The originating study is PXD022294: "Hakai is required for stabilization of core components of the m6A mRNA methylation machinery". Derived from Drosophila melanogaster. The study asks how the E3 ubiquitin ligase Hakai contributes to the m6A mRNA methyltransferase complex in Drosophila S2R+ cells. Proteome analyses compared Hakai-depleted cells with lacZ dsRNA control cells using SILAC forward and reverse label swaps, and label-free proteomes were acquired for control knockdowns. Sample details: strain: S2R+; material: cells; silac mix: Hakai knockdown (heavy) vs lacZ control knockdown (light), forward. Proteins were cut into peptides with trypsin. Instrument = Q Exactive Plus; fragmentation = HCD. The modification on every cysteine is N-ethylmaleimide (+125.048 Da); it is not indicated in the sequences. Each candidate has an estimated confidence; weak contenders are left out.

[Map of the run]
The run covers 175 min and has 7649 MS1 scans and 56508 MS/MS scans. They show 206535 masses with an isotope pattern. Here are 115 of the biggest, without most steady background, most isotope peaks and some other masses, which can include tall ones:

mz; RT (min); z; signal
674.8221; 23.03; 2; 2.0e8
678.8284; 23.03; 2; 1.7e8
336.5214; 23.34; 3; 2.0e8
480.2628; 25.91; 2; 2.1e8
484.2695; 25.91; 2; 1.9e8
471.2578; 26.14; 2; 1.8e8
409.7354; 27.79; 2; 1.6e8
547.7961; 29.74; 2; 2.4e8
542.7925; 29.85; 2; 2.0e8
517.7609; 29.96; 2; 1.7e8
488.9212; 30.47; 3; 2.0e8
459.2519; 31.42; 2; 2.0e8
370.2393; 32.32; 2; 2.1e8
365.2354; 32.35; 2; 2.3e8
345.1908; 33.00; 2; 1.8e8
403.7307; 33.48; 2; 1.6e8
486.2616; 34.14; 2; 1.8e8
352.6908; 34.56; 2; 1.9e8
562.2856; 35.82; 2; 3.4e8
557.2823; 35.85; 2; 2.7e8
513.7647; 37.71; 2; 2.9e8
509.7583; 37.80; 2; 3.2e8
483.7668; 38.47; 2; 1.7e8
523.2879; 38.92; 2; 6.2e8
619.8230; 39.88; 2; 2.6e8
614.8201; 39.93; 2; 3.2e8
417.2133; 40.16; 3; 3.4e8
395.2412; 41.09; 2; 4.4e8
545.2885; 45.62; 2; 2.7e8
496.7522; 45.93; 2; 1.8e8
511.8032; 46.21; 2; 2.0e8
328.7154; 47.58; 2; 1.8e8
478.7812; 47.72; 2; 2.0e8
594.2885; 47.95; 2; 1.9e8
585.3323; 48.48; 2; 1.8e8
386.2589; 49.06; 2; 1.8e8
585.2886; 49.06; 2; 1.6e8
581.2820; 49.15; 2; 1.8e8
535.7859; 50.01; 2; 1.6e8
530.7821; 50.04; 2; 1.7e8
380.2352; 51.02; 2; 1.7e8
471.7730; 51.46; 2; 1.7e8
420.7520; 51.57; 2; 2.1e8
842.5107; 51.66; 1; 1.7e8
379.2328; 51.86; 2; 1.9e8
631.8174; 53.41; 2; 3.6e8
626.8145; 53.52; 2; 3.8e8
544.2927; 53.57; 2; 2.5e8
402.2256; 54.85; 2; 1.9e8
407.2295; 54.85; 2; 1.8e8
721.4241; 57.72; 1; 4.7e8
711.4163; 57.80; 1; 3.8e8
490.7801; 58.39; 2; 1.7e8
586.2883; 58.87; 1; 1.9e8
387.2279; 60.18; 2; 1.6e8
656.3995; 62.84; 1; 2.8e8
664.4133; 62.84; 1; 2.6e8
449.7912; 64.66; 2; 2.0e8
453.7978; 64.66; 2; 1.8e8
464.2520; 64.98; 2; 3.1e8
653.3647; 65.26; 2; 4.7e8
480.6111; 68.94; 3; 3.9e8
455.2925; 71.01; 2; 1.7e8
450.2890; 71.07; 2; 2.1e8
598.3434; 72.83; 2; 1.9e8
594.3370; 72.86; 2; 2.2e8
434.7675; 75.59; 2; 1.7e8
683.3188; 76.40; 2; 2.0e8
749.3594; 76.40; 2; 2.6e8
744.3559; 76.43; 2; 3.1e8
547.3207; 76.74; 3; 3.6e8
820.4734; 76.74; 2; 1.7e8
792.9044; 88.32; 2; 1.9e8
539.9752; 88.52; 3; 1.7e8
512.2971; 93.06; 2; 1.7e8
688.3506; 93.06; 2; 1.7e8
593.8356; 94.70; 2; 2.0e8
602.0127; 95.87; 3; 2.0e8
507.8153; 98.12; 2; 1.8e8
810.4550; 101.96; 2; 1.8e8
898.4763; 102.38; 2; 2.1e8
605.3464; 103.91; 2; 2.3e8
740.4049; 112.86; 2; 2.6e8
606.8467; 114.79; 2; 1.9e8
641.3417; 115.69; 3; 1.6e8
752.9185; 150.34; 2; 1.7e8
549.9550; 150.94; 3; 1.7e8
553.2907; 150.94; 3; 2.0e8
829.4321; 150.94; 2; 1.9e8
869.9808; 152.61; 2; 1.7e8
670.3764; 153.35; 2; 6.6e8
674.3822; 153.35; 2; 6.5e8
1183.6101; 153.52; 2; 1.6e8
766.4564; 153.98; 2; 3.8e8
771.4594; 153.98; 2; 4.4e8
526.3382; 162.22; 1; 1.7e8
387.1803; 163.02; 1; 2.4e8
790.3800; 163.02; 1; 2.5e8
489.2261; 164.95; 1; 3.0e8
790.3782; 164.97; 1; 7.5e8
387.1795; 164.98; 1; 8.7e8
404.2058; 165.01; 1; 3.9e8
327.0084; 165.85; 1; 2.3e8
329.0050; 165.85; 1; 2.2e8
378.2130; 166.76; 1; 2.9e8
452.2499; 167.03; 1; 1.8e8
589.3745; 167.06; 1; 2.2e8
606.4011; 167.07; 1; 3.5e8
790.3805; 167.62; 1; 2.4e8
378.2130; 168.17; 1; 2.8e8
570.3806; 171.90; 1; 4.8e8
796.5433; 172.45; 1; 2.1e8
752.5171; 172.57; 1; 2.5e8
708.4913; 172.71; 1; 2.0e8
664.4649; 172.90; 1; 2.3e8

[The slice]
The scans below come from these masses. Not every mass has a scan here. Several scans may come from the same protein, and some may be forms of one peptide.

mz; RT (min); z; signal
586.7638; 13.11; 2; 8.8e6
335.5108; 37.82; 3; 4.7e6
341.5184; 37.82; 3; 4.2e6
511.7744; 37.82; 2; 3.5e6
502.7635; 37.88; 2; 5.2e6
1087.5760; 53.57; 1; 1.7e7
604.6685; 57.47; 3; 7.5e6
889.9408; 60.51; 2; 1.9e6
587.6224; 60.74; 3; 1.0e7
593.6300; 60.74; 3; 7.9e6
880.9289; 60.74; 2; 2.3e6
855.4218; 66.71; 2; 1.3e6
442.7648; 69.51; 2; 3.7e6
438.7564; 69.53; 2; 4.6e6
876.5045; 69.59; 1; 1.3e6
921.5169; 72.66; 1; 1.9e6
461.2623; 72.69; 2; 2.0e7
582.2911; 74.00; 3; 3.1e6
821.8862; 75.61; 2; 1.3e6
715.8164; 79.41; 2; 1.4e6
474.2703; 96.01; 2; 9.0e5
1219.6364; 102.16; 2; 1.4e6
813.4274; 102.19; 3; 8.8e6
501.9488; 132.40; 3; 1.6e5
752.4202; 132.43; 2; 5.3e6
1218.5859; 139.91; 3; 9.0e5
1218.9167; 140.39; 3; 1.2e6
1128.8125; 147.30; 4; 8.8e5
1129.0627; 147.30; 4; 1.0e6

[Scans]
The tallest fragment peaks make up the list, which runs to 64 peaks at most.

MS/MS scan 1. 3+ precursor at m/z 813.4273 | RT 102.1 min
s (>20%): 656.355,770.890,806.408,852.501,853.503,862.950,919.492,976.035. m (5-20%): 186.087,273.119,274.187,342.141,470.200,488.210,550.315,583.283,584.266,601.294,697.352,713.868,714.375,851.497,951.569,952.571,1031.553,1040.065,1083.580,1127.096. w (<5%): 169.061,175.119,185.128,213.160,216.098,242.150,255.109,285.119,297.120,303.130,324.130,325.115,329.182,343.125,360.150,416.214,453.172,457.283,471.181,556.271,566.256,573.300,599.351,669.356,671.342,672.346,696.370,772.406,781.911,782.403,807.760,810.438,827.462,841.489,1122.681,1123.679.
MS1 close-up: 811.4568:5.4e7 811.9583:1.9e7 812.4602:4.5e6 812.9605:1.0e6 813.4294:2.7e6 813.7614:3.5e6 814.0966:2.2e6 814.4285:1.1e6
Candidates:
#1 ANSSQIILANDPDADRLAVAEVR	high, 99%
Source protein: AT28824p (Pgm2a, Q86NU8)
Peak labels:
mz,ion
169.061,b2-17
175.119,y1
185.128,int(LA)
186.087,b2
216.098,int(SQ)
242.150,int(QI)
255.109,b3-18
273.119,b3
274.187,y2
285.119,int(SSQ-18)
303.130,int(SSQ)
329.182,int(SQI)
342.141,b4-18
343.125,b4-17
360.150,b4
416.214,int(SSQI)
457.283,y8^2
470.200,b5-18
471.181,b5-17
488.210,b5
550.315,y10^2
573.300,a6
583.283,b6-18
584.266,b6-17
601.294,b6
656.355,y12^2
696.370,b7-18
697.352,b7-17
713.868,y13^2
714.375,b7
770.890,y14^2
806.408,y15^2
810.438,b8-17
827.462,b8
862.950,y16^2
919.492,y17^2
976.035,y18^2
1031.553,y19-17^2
1040.065,y19^2
1083.580,y20^2
1127.096,y21^2

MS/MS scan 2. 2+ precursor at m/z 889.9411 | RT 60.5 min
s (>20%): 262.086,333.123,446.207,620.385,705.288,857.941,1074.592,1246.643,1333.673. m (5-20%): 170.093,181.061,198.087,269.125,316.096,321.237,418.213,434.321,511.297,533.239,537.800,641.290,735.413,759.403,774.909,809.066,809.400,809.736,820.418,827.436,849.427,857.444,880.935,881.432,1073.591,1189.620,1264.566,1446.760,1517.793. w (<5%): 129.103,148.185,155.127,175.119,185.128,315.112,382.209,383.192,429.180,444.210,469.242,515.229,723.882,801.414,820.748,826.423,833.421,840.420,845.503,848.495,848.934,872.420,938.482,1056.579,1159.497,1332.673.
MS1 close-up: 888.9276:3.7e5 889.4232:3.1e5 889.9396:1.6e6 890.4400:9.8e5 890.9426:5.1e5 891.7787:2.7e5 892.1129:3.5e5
Candidates:
#1 NM[+15.9949]ALSGDPELDGEIR[+10.0083]K[+8.0142]	high, 99%
Source protein: AT28824p (Pgm2a, Q86NU8)
Peak labels:
mz,ion
155.127,y1
185.128,int(AL)
198.087,b2-64
262.086,b2
269.125,b3-64
315.112,b3-18
316.096,b3-17
321.237,y2
333.123,b3
382.209,b4-64
418.213,a4
429.180,b4-17
434.321,y3
446.207,b4
469.242,b5-64
515.229,b5-18
533.239,b5
537.800,y9^2
620.385,y5
641.290,b7-64
705.288,b7
723.882,y13^2
735.413,y6
759.403,y14^2
848.495,y7
857.941,prec-64^2
880.935,prec-18^2
881.432,prec-17^2
1056.579,y9-18
1074.592,y9
1159.497,b11
1189.620,y10
1246.643,y11
1333.673,y12
1446.760,y13
1517.793,y14

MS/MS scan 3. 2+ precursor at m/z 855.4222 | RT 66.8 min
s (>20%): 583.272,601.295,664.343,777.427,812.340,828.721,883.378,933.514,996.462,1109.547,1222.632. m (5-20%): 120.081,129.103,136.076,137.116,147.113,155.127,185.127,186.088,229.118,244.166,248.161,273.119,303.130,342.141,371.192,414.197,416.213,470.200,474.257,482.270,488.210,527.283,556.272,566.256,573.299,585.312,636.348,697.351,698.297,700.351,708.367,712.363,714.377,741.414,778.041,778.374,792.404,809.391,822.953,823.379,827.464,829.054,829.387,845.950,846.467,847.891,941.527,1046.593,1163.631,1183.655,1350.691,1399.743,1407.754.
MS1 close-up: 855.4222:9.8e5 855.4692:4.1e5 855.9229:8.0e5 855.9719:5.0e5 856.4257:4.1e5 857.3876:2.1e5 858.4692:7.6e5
Relative to scan 1, this peptide measures about 728.43 Da lighter. The peaks in common include that scan's b2, b3, b5, b6, b7 and b8.
Candidates:
#1 ANSSQIILANDPDADR[+10.0083]	high, 99%
Source protein: AT28824p (Pgm2a, Q86NU8)
Peak labels:
mz,ion
185.127,y1
186.088,b2
273.119,b3
303.130,int(SSQ)
342.141,b4-18
371.192,y3
414.197,int(LAND)
416.213,int(SSQI)
470.200,b5-18
488.210,b5
573.299,a6
583.272,y5
601.295,b6
697.351,b7-17
698.297,y6
714.377,b7
812.340,y7
827.464,b8
883.378,y8
996.462,y9
1109.547,y10
1222.632,y11
1350.691,y12

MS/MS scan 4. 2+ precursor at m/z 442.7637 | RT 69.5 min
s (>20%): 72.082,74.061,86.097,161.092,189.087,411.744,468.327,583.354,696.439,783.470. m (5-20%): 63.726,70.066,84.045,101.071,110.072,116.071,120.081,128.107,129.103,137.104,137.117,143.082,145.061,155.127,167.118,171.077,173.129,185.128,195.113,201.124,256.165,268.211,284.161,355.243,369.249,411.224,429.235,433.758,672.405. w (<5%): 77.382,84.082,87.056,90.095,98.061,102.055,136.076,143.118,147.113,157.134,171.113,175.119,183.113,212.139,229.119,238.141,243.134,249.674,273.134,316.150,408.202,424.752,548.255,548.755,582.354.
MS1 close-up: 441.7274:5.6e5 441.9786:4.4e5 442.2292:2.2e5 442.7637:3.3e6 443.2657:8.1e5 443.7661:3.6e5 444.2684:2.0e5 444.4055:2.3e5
Candidates:
#1 TSLDLSIK[+8.0142]	high, 99%
Source protein: AT28824p (Pgm2a, Q86NU8)
Peak labels:
mz,ion
74.061,a1
86.097,imm. L/I
137.117,y1-18
155.127,y1
161.092,a2
171.077,b2-18
173.129,int(SL-28)
183.113,int(SL-18)
189.087,b2
201.124,int(SL)
229.119,int(LD)
268.211,y2
284.161,b3-18
316.150,int(SLD)
355.243,y3
429.235,int(SLDL)
433.758,prec-18^2
468.327,y4
583.354,y5
696.439,y6
783.470,y7

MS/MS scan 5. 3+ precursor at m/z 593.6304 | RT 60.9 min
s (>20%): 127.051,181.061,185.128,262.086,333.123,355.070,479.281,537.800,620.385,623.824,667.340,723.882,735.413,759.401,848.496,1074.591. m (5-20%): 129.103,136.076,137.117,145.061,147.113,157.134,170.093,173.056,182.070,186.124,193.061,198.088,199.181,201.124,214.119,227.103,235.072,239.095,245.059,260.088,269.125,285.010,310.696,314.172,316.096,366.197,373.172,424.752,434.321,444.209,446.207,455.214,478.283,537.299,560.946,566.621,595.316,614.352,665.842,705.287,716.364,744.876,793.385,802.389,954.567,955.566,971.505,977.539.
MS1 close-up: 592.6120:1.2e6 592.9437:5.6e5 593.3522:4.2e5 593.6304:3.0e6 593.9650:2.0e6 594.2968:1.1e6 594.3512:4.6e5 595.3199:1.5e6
Same neutral mass as scan 2, in a different charge state and at about the same time. The peaks in common include that scan's y3, y5, y6, y7, y9, y9^2, y13^2 and y14^2.
Candidates:
#1 NM[+15.9949]ALSGDPELDGEIR[+10.0083]K[+8.0142]	high, 99%
Source protein: AT28824p (Pgm2a, Q86NU8)
Peak labels:
mz,ion
127.051,int(SG-18)
137.117,y1-18
145.061,int(SG)
157.134,int(AL-28)
173.056,int(GD)
185.128,int(AL)
198.088,b2-64
201.124,int(LS)
227.103,int(PE)
245.059,b2-17
260.088,int(SGD)
262.086,b2
269.125,b3-64
310.696,y5^2
316.096,b3-17
333.123,b3
373.172,int(LSGD)
424.752,y7^2
434.321,y3
446.207,b4
455.214,int(DPEL)
537.800,y9^2
595.316,y10^2
620.385,y5
623.824,y11^2
667.340,y12^2
705.287,b7
723.882,y13^2
735.413,y6
759.401,y14^2
848.496,y7
977.539,y8
1074.591,y9

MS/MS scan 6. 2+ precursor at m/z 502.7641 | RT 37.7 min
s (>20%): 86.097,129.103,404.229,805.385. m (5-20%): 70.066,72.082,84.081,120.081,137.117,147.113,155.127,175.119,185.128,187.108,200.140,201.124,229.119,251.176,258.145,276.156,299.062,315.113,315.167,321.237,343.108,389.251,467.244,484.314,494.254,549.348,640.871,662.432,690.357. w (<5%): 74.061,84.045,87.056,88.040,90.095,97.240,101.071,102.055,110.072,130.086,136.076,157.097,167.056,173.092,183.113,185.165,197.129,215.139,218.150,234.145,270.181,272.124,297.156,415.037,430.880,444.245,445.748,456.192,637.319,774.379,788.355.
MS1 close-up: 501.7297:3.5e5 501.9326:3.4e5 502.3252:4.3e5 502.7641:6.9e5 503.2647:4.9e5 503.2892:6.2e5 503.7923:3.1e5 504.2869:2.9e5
Candidates:
#1 AKDWDTLR	high, 98%
Source protein: AT28824p (Pgm2a, Q86NU8)
Peak labels:
mz,ion
74.061,imm. T
84.081,imm. K-17
86.097,imm. L/I
88.040,imm. D
175.119,y1
183.113,b2-17
200.140,b2
297.156,b3-18
315.167,b3
389.251,y3
467.244,y7^2
494.254,prec-17^2
690.357,y5
788.355,y6-17
805.385,y6

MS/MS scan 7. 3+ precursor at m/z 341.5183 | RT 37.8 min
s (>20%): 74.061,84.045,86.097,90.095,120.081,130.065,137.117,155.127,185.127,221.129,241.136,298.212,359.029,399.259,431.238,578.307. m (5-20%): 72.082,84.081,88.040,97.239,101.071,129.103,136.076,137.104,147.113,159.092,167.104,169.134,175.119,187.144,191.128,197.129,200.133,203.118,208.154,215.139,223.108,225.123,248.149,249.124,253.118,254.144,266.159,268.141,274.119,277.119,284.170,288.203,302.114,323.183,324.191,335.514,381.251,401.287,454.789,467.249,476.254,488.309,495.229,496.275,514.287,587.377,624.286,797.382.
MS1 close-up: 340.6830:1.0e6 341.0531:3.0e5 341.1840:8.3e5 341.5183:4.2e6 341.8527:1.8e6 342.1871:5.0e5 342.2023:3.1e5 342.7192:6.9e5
Candidates:
#1 AK[+8.0142]DWDTLR[+10.0083]	high, 99%
Source protein: AT28824p (Pgm2a, Q86NU8)
Peak labels:
mz,ion
74.061,imm. T
86.097,imm. L/I
88.040,imm. D
159.092,imm. W
185.127,y1
191.128,b2-17
200.133,y3^2
208.154,b2
298.212,y2
323.183,b3
335.514,prec-18^3
381.251,y3-18
399.259,y3
467.249,y7-18^2
476.254,y7^2
496.275,y4-18
514.287,y4
624.286,b5
797.382,y6-18

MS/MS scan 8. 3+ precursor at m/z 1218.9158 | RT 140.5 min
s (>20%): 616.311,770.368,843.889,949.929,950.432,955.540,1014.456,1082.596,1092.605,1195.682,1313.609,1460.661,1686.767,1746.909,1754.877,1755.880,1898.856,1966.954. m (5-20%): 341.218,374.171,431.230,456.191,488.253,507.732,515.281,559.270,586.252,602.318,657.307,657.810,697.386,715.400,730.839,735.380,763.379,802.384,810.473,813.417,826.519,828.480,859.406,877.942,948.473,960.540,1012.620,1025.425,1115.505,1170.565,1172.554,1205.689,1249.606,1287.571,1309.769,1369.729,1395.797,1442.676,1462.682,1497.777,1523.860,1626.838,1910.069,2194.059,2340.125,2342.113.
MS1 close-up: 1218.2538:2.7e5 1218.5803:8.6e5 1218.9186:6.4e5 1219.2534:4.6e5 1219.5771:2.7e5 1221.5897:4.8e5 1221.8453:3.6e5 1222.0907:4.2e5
Candidates:
#1 INLKPFISVCEQQEPDPEFPTTPM[+15.9949]PNPEEGK picked at isotope +2	fairly high, 90%
Source protein: AT28824p (Pgm2a, Q86NU8)
Peak labels:
mz,ion
341.218,b3
374.171,int(PEF)
456.191,int(PM[+15.9949]PN)
507.732,y9^2
559.270,y5
586.252,int(PDPEF)
657.307,y12^2
657.810,y12^2 M+1
730.839,y13^2
770.368,y7
813.417,b13^2
826.519,b7
843.889,y15^2
877.942,b14^2
949.929,y17^2
950.432,y17^2 M+1
1012.620,b9
1014.456,y9
1115.505,y10
1170.565,b19^2
1249.606,y12-64
1313.609,y12
1369.729,b11
1460.661,y13
1497.777,b12
1686.767,y15
1754.877,b14
1755.880,b14 M+1
1898.856,y17
1966.954,b16
2340.125,b19

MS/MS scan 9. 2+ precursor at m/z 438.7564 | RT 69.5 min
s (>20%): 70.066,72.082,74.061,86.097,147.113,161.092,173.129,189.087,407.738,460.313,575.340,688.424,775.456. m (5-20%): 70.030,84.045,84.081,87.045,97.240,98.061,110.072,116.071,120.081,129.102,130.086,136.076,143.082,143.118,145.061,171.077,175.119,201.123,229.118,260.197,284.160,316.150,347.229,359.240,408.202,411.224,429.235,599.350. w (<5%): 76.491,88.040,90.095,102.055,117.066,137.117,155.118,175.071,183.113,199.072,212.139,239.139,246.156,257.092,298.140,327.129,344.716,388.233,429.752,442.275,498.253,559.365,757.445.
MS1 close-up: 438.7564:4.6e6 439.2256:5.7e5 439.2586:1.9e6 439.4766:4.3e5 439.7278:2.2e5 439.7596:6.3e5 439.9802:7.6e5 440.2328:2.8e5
Compared with scan 4, this peptide measures about 8.01 Da lighter. The peaks in common include scan 4's b2. Shifted by that mass: that scan's y1 to 147.113, y2 to 260.197, y3 to 347.229, y4 to 460.313, y5 to 575.340.
Candidates:
#1 TSLDLSIK	high, 99%
Source protein: AT28824p (Pgm2a, Q86NU8)
Peak labels:
mz,ion
74.061,a1
84.081,imm. K-17
86.097,imm. L/I
88.040,imm. D
129.102,y1-18
130.086,y1-17
147.113,y1
161.092,a2
171.077,b2-18
173.129,int(SL-28)
183.113,int(SL-18)
189.087,b2
201.123,int(SL)
229.118,int(LD)
260.197,y2
284.160,b3-18
298.140,int(SLD-18)
316.150,int(SLD)
344.716,y6^2
347.229,y3
388.233,y7^2
429.235,int(SLDL)
429.752,prec-18^2
460.313,y4
575.340,y5
688.424,y6
757.445,y7-18
775.456,y7

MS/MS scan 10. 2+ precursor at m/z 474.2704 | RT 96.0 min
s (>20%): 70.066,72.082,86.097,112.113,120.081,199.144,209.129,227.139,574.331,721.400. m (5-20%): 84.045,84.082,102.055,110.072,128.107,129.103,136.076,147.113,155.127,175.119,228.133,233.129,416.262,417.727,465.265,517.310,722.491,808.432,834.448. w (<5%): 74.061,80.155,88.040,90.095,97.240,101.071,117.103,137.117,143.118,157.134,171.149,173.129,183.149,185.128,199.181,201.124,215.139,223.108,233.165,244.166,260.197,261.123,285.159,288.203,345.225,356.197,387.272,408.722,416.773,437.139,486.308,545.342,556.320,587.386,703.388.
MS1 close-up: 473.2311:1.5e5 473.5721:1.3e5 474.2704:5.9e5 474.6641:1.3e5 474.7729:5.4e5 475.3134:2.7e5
Candidates:
#1 [+26.0157]-ISFGTAGLR	medium, 70%
Source protein: AT28824p (Pgm2a, Q86NU8), if the peptide is right
Peak labels:
mz,ion
74.061,imm. T
86.097,imm. L/I
112.113,a1
120.081,imm. F
175.119,y1
199.144,a2
209.129,b2-18
227.139,b2
288.203,y2
345.225,y3
356.197,b3-18
416.262,y4
465.265,prec-18^2
517.310,y5
556.320,y6-18
574.331,y6
703.388,y7-18
721.400,y7
808.432,y8

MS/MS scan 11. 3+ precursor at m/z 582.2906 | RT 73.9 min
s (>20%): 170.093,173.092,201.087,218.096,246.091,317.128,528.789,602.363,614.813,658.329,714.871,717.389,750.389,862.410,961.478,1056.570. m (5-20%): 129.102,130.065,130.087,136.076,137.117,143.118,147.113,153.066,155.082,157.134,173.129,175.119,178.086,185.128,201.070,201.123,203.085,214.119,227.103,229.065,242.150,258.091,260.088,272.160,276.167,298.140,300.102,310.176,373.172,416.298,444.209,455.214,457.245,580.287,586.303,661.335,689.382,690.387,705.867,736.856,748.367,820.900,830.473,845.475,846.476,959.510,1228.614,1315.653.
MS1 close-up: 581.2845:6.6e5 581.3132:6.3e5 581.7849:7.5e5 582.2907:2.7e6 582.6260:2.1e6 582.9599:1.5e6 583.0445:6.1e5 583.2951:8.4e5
Candidates:
#1 NMALSGDPELDGEIRK	high, 99%
Source protein: AT28824p (Pgm2a, Q86NU8)
Peak labels:
mz,ion
129.102,y1-18
130.087,y1-17
147.113,y1
157.134,int(AL-28)
173.129,int(LS-28)
185.128,int(AL)
201.123,int(LS)
203.085,int(MA)
218.096,a2
227.103,int(PE)
229.065,b2-17
246.091,b2
260.088,int(SGD)
272.160,int(ALS)
300.102,b3-17
317.128,b3
373.172,int(LSGD)
416.298,y3
455.214,int(DPEL)
528.789,y9^2
586.303,y10^2
602.363,y5
614.813,y11^2
658.329,y12^2
705.867,y13-18^2
714.871,y13^2
717.389,y6
750.389,y14^2
830.473,y7
959.510,y8
1056.570,y9
1228.614,y11
1315.653,y12

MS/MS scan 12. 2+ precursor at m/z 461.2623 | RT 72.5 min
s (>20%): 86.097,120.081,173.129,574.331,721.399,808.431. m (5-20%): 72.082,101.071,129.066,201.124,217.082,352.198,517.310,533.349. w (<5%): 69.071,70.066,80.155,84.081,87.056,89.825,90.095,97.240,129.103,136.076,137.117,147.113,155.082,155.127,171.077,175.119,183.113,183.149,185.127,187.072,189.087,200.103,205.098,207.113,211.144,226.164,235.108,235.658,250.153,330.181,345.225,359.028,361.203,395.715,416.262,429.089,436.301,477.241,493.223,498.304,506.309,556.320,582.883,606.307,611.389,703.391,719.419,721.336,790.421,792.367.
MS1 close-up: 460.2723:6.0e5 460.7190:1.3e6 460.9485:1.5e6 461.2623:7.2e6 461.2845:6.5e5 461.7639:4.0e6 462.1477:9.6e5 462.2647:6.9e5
Candidates:
#1 ISFGTAGLR	high, 99%
Source protein: AT28824p (Pgm2a, Q86NU8)
Peak labels:
mz,ion
86.097,imm. L/I
101.071,int(AG-28)
120.081,imm. F
129.066,int(AG)
173.129,a2
175.119,y1
183.113,b2-18
201.124,b2
205.098,int(FG)
207.113,int(SF-28)
235.108,int(SF)
250.153,y5-18^2
330.181,b3-18
345.225,y3
352.198,y7-18^2
361.203,y7^2
395.715,y8-18^2
416.262,y4
517.310,y5
556.320,y6-18
574.331,y6
703.391,y7-18
721.399,y7
790.421,y8-18
808.431,y8

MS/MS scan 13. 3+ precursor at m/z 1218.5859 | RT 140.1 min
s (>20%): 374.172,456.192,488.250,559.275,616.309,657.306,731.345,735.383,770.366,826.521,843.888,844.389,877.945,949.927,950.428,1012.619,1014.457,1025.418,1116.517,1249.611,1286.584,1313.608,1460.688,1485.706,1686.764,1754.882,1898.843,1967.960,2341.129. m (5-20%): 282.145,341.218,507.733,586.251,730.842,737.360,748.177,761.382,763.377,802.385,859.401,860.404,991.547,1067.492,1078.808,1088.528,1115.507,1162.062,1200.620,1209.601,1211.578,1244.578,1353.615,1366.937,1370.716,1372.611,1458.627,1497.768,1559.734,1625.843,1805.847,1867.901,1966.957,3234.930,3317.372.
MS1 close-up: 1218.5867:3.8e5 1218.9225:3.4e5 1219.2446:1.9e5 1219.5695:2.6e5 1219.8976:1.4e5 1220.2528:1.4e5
Candidates:
#1 INLKPFISVCEQQEPDPEFPTTPM[+15.9949]PNPEEGK picked at isotope +1	fairly high, 90%
Source protein: AT28824p (Pgm2a, Q86NU8)
Peak labels:
mz,ion
341.218,b3
374.172,int(PEF)
456.192,int(PM[+15.9949]PN)
507.733,y9^2
559.275,y5
586.251,int(PDPEF)
657.306,y12^2
730.842,y13^2
731.345,y13^2 M+1
770.366,y7
826.521,b7
843.888,y15^2
844.389,y15^2 M+1
877.945,b14^2
949.927,y17^2
950.428,y17^2 M+1
1012.619,b9
1014.457,y9
1088.528,b18-17^2
1115.507,y10
1116.517,y10 M+1
1162.062,b19-17^2
1249.611,y12-64
1313.608,y12
1460.688,y13
1497.768,b12
1625.843,b13
1686.764,y15
1754.882,b14
1898.843,y17
1966.957,b16
1967.960,b16 M+1

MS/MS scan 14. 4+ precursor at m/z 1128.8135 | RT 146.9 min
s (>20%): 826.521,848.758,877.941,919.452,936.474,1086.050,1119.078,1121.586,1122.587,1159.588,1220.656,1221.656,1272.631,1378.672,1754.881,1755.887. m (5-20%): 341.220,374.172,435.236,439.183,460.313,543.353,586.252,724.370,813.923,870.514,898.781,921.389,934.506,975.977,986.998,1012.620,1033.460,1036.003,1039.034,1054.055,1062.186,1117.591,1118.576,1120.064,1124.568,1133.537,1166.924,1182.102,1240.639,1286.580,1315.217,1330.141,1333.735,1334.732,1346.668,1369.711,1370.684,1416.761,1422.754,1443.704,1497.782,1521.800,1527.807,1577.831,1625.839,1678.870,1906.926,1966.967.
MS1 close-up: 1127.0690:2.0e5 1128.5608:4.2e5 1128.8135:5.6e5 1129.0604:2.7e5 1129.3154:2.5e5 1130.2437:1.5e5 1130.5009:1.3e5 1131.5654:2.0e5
Candidates:
#1 INLKPFISVCEQQEPDPEFPTTPM[+15.9949]PNPEEGKTSLDLSIK picked at isotope +2	fairly high, 90%
Source protein: AT28824p (Pgm2a, Q86NU8)
Peak labels:
mz,ion
341.220,b3
374.172,int(PEF)
439.183,int(EPDP)
460.313,y4
586.252,int(PDPEF)
724.370,y20^3
826.521,b7
848.758,y23^3
877.941,b14^2
919.452,y25^3
936.474,y17^2
986.998,y18^2
1012.620,b9
1054.055,y20-64^2
1086.050,y20^2
1159.588,y21^2
1240.639,y23-64^2
1272.631,y23^2
1330.141,y24^2
1346.668,y25-64^2
1369.711,b11
1378.672,y25^2
1416.761,y13
1497.782,b12
1625.839,b13
1754.881,b14
1755.887,b14 M+1
1966.967,b16

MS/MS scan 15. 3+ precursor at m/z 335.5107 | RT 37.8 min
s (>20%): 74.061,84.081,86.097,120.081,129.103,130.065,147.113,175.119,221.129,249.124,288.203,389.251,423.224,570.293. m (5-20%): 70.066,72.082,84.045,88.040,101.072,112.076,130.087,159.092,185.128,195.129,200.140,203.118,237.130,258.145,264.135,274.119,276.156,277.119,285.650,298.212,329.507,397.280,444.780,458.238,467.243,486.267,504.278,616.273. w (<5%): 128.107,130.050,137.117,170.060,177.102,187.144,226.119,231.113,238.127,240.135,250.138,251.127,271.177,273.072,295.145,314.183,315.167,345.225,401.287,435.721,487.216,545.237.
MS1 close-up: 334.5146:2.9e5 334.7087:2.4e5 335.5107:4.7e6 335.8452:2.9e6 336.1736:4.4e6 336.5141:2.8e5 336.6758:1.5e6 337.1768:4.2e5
Same neutral mass as scan 6, at another charge and at about the same time. Shared peaks include scan 6's b2, b3, y1, y3 and y7^2.
Candidates:
#1 AKDWDTLR	high, 99%
Source protein: AT28824p (Pgm2a, Q86NU8)
Peak labels:
mz,ion
74.061,imm. T
84.081,imm. K-17
86.097,imm. L/I
88.040,imm. D
159.092,imm. W
175.119,y1
195.129,y3^2
200.140,b2
251.127,b4^2
271.177,y2-17
288.203,y2
315.167,b3
329.507,prec-18^3
389.251,y3
458.238,y7-18^2
467.243,y7^2
486.267,y4-18
504.278,y4
545.237,int(KDWD)
616.273,b5

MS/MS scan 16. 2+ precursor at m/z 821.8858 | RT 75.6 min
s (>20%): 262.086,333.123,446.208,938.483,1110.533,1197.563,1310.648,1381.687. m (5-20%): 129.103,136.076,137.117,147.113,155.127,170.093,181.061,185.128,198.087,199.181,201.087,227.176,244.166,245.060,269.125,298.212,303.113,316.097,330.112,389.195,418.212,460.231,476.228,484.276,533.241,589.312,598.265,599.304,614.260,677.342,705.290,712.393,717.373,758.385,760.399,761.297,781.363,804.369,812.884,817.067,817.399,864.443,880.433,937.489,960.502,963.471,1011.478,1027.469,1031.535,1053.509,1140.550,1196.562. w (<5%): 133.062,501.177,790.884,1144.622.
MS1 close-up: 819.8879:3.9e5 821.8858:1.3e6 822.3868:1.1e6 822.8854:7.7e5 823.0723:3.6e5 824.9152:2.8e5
Relative to scan 2, the neutral mass is about 136.11 Da lighter. Recurring here: scan 2's b2, b3, b4, b5 and b7. Shifted by that mass: that scan's y2 to 185.128 (y1 here), y3 to 298.212 (y2 here), y5 to 484.276 (y4 here), y6 to 599.304 (y5 here), y7 to 712.393 (y6 here).
Candidates:
#1 NM[+15.9949]ALSGDPELDGEIR[+10.0083]	high, 99%
Source protein: AT28824p (Pgm2a, Q86NU8)
Peak labels:
mz,ion
185.128,y1
198.087,b2-64
245.060,b2-17
262.086,b2
269.125,b3-64
298.212,y2
316.097,b3-17
333.123,b3
418.212,a4
446.208,b4
484.276,y4
533.241,b5
599.304,y5
705.290,b7
712.393,y6
812.884,prec-18^2
938.483,y8
1053.509,y9
1110.533,y10
1197.563,y11
1310.648,y12
1381.687,y13

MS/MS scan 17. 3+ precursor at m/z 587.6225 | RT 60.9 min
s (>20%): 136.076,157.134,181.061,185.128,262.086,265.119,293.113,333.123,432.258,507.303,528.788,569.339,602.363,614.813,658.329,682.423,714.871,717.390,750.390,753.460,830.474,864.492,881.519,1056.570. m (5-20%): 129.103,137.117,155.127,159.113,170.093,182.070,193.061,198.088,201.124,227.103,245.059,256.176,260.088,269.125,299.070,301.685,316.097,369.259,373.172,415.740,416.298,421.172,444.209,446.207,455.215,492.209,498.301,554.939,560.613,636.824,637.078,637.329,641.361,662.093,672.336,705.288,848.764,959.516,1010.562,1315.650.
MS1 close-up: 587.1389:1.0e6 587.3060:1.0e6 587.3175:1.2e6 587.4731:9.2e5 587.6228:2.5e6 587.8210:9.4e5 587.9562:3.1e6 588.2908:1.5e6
Against scan 11, this peptide measures about 16.00 Da heavier. Shared peaks include scan 11's y8, y9, y9^2, y11^2, y12, y12^2, y13^2 and y14^2. Moved by the same mass: scan 11's b2 to 262.086, b3 to 333.123.
Candidates:
#1 NM[+15.9949]ALSGDPELDGEIRK	high, 99%
Source protein: AT28824p (Pgm2a, Q86NU8)
Peak labels:
mz,ion
129.103,y1-18
157.134,int(AL-28)
185.128,int(AL)
198.088,b2-64
201.124,int(LS)
227.103,int(PE)
245.059,b2-17
260.088,int(SGD)
262.086,b2
269.125,b3-64
301.685,y5^2
316.097,b3-17
333.123,b3
373.172,int(LSGD)
415.740,y7^2
416.298,y3
446.207,b4
455.215,int(DPEL)
528.788,y9^2
602.363,y5
614.813,y11^2
658.329,y12^2
705.288,b7
714.871,y13^2
717.390,y6
750.390,y14^2
830.474,y7
959.516,y8
1056.570,y9
1315.650,y12

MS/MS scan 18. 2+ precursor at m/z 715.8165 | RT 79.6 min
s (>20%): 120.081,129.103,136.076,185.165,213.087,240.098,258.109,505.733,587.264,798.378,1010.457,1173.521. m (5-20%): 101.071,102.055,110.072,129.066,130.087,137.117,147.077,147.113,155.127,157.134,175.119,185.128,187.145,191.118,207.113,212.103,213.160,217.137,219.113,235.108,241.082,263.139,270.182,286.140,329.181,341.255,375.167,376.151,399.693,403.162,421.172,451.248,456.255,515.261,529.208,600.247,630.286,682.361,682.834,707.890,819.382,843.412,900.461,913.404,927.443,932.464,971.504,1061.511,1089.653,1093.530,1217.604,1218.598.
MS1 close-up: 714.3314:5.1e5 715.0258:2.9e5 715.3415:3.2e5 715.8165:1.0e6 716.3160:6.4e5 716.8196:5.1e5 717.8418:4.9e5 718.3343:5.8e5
Candidates:
#1 EQYPDPADWSGR[+10.0083]	high, 99%
Source protein: AT28824p (Pgm2a, Q86NU8)
Peak labels:
mz,ion
101.071,imm. Q
102.055,a1
136.076,imm. Y
185.128,y1
213.087,int(PD)
240.098,b2-18
241.082,b2-17
258.109,b2
329.181,y3
376.151,int(YPD)
399.693,y7^2
403.162,b3-18
421.172,b3
505.733,y9^2
515.261,y4
587.264,y10^2
630.286,y5
798.378,y7
913.404,y8
1010.457,y9
1173.521,y10

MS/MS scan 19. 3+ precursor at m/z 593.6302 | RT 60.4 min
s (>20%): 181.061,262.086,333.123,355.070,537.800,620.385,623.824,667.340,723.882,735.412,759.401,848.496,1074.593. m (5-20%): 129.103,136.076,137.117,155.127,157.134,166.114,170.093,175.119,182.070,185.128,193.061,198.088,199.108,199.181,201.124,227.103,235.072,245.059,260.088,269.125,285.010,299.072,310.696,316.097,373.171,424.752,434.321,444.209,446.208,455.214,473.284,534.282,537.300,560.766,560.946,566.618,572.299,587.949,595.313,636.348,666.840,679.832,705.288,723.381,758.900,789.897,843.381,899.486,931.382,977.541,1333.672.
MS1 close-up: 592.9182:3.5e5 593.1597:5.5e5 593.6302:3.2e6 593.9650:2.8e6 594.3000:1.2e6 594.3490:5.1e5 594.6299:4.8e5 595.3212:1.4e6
The same precursor as scan 5 and at about the same time. The peaks in common include scan 5's y8, y9, y9^2, y10^2, y11^2, y12^2, y13^2 and y14^2.
Candidates:
#1 NM[+15.9949]ALSGDPELDGEIR[+10.0083]K[+8.0142]	high, 99%
Source protein: AT28824p (Pgm2a, Q86NU8)
Peak labels:
mz,ion
137.117,y1-18
155.127,y1
157.134,int(AL-28)
185.128,int(AL)
198.088,b2-64
199.108,int(PE-28)
201.124,int(LS)
227.103,int(PE)
245.059,b2-17
260.088,int(SGD)
262.086,b2
269.125,b3-64
310.696,y5^2
316.097,b3-17
333.123,b3
373.171,int(LSGD)
424.752,y7^2
434.321,y3
446.208,b4
455.214,int(DPEL)
537.800,y9^2
572.299,prec-64^3
587.949,prec-17^3
595.313,y10^2
620.385,y5
623.824,y11^2
667.340,y12^2
705.288,b7
723.882,y13^2
735.412,y6
759.401,y14^2
848.496,y7
931.382,b9
977.541,y8
1074.593,y9
1333.672,y12

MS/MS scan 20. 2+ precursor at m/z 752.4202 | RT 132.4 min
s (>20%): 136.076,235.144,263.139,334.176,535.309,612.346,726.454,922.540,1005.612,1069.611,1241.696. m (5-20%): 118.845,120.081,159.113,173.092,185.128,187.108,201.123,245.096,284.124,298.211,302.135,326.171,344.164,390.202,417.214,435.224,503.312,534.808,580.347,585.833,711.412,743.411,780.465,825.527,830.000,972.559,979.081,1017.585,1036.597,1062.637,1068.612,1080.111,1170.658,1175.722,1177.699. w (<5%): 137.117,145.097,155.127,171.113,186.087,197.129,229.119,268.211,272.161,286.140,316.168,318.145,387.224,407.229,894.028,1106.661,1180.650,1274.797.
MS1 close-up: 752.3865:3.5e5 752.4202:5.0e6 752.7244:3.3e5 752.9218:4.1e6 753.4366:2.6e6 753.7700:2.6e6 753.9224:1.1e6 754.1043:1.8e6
Candidates:
#1 YVATPM[+15.9949]VPFAILR[+10.0083]	high, 99%
Source protein: AT28824p (Pgm2a, Q86NU8)
Peak labels:
mz,ion
120.081,imm. F
136.076,imm. Y
145.097,int(AT-28)
171.113,int(VA)
173.092,int(AT)
185.128,y1
197.129,int(VP)
235.144,a2
245.096,int(PM[+15.9949])
263.139,b2
272.161,int(VAT)
298.211,y2
316.168,b3-18
334.176,b3
344.164,int(PM[+15.9949]V)
407.229,a4
417.214,b4-18
435.224,b4
503.312,y9-64^2
535.309,y9^2
585.833,y10^2
612.346,y11-18^2
726.454,y6
743.411,prec-18^2
825.527,y7
972.559,y8
1005.612,y9-64
1069.611,y9
1106.661,y10-64
1170.658,y10
1177.699,y11-64
1241.696,y11

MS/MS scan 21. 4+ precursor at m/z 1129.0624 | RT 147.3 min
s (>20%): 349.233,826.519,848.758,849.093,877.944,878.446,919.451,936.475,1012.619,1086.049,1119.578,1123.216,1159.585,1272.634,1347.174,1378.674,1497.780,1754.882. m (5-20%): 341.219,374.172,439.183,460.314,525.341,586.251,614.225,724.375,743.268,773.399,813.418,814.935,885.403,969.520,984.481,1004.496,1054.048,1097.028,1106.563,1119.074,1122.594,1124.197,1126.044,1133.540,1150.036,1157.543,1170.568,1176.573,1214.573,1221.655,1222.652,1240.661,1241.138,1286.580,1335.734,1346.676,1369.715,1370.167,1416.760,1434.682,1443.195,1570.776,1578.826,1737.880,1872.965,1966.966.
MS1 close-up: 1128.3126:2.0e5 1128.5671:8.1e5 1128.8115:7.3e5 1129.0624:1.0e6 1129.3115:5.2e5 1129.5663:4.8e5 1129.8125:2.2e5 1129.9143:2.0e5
Candidates:
#1 INLKPFISVCEQQEPDPEFPTTPM[+15.9949]PNPEEGKTSLDLSIK picked at isotope +3	fairly high, 90%
Source protein: AT28824p (Pgm2a, Q86NU8)
Peak labels:
mz,ion
341.219,b3
374.172,int(PEF)
439.183,int(EPDP)
460.314,y4
586.251,int(PDPEF)
614.225,int(CEQQ)
724.375,y20^3
773.399,y21^3
813.418,b13^2
826.519,b7
848.758,y23^3
849.093,y23^3 M+1
877.944,b14^2
878.446,b14^2 M+1
919.451,y25^3
936.475,y17^2
1012.619,b9
1054.048,y20-64^2
1086.049,y20^2
1097.028,b18^2
1159.585,y21^2
1170.568,b19^2
1272.634,y23^2
1346.676,y25-64^2
1347.174,y25-64^2 M+1
1369.715,b11
1370.167,y25-17^2
1378.674,y25^2
1416.760,y13
1434.682,y26-17^2
1443.195,y26^2
1497.780,b12
1754.882,b14
1966.966,b16

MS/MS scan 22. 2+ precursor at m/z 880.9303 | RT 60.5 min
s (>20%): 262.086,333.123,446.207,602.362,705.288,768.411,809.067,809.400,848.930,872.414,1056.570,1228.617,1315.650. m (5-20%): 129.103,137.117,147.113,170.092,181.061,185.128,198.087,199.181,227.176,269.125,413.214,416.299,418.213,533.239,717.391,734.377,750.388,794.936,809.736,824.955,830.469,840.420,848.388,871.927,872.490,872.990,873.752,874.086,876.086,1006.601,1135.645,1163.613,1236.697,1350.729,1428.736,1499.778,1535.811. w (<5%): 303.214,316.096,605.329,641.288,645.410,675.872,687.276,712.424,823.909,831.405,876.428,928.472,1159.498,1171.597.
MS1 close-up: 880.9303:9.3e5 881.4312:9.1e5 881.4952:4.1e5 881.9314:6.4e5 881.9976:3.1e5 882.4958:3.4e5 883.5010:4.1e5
Same neutral mass as scan 17, at another charge and at about the same time. Recurring here: scan 17's b7, y3, y5, y6, y7, y9, y12 and y14^2.
Candidates:
#1 NM[+15.9949]ALSGDPELDGEIRK	high, 99%
Source protein: AT28824p (Pgm2a, Q86NU8)
Peak labels:
mz,ion
129.103,y1-18
147.113,y1
185.128,int(AL)
198.087,b2-64
262.086,b2
269.125,b3-64
303.214,y2
316.096,b3-17
333.123,b3
416.299,y3
418.213,a4
446.207,b4
533.239,b5
602.362,y5
641.288,b7-64
687.276,b7-18
705.288,b7
717.391,y6
750.388,y14^2
823.909,y15^2
830.469,y7
848.930,prec-64^2
871.927,prec-18^2
872.414,prec-17^2
1056.570,y9
1159.498,b11
1171.597,y10
1228.617,y11
1315.650,y12
1428.736,y13
1499.778,y14

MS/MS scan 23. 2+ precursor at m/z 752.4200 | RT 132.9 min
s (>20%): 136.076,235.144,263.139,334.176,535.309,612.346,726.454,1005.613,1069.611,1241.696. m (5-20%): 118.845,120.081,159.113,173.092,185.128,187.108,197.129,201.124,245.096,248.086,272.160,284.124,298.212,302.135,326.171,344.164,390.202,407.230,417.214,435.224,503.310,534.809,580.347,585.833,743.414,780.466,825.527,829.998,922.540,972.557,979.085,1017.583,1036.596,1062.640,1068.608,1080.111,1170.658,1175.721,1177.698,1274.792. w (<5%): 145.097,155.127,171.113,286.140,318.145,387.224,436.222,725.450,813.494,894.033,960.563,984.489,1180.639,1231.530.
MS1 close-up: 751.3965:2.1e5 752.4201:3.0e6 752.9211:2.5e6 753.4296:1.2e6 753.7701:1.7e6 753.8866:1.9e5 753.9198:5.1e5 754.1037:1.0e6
The same precursor as scan 20 and at about the same time. The peaks in common include that scan's y6, y7, y8, y9, y9^2, y10, y10^2 and y11.
Candidates:
#1 YVATPM[+15.9949]VPFAILR[+10.0083]	high, 99%
Source protein: AT28824p (Pgm2a, Q86NU8)
Peak labels:
mz,ion
120.081,imm. F
136.076,imm. Y
145.097,int(AT-28)
171.113,int(VA)
173.092,int(AT)
185.128,y1
197.129,int(VP)
235.144,a2
245.096,int(PM[+15.9949])
263.139,b2
272.160,int(VAT)
298.212,y2
334.176,b3
344.164,int(PM[+15.9949]V)
407.230,a4
417.214,b4-18
435.224,b4
503.310,y9-64^2
535.309,y9^2
585.833,y10^2
612.346,y11-18^2
726.454,y6
743.414,prec-18^2
825.527,y7
972.557,y8
1005.613,y9-64
1069.611,y9
1170.658,y10
1177.698,y11-64
1241.696,y11

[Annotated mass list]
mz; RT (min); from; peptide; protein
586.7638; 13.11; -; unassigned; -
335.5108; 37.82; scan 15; AKDWDTLR; Pgm2a
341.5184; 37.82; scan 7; AK[+8.0142]DWDTLR[+10.0083]; Pgm2a
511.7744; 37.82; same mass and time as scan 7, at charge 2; AK[+8.0142]DWDTLR[+10.0083]; Pgm2a
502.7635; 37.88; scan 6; AKDWDTLR; Pgm2a
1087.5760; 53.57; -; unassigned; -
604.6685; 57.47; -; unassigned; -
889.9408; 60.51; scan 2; NM[+15.9949]ALSGDPELDGEIR[+10.0083]K[+8.0142]; Pgm2a
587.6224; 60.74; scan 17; NM[+15.9949]ALSGDPELDGEIRK; Pgm2a
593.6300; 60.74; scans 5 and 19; NM[+15.9949]ALSGDPELDGEIR[+10.0083]K[+8.0142]; Pgm2a
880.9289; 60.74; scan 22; NM[+15.9949]ALSGDPELDGEIRK; Pgm2a
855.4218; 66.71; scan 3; ANSSQIILANDPDADR[+10.0083]; Pgm2a
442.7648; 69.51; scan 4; TSLDLSIK[+8.0142]; Pgm2a
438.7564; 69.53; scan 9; TSLDLSIK; Pgm2a
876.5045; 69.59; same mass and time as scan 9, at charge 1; TSLDLSIK; Pgm2a
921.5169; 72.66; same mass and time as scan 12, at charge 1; ISFGTAGLR; Pgm2a
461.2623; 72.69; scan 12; ISFGTAGLR; Pgm2a
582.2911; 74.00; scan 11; NMALSGDPELDGEIRK; Pgm2a
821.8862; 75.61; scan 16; NM[+15.9949]ALSGDPELDGEIR[+10.0083]; Pgm2a
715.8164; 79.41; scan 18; EQYPDPADWSGR[+10.0083]; Pgm2a
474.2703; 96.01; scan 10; [+26.0157]-ISFGTAGLR (uncertain); Pgm2a, if the peptide is right
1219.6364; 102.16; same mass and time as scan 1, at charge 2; ANSSQIILANDPDADRLAVAEVR; Pgm2a
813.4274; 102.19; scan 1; ANSSQIILANDPDADRLAVAEVR; Pgm2a
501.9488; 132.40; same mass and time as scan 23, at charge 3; YVATPM[+15.9949]VPFAILR[+10.0083]; Pgm2a
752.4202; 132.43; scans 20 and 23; YVATPM[+15.9949]VPFAILR[+10.0083]; Pgm2a
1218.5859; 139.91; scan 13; INLKPFISVCEQQEPDPEFPTTPM[+15.9949]PNPEEGK picked at isotope +1; Pgm2a
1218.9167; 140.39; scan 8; INLKPFISVCEQQEPDPEFPTTPM[+15.9949]PNPEEGK picked at isotope +2; Pgm2a
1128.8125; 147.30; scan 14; INLKPFISVCEQQEPDPEFPTTPM[+15.9949]PNPEEGKTSLDLSIK picked at isotope +2; Pgm2a
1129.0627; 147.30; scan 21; INLKPFISVCEQQEPDPEFPTTPM[+15.9949]PNPEEGKTSLDLSIK picked at isotope +3; Pgm2a

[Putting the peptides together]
- Scans 1, 2, 3, 4, 5, 6, 7, 8, 9, 11, 12, 13, 14, 15, 16, 17, 18, 19, 20, 21, 22 and 23: 11 peptides of AT28824p (Pgm2a, Q86NU8). These scans cover residues 33-48, 68-75, 82-90, 118-129, 165-177, 296-334 and 338-360 of its 642 residues. Scan 10 may belong here too.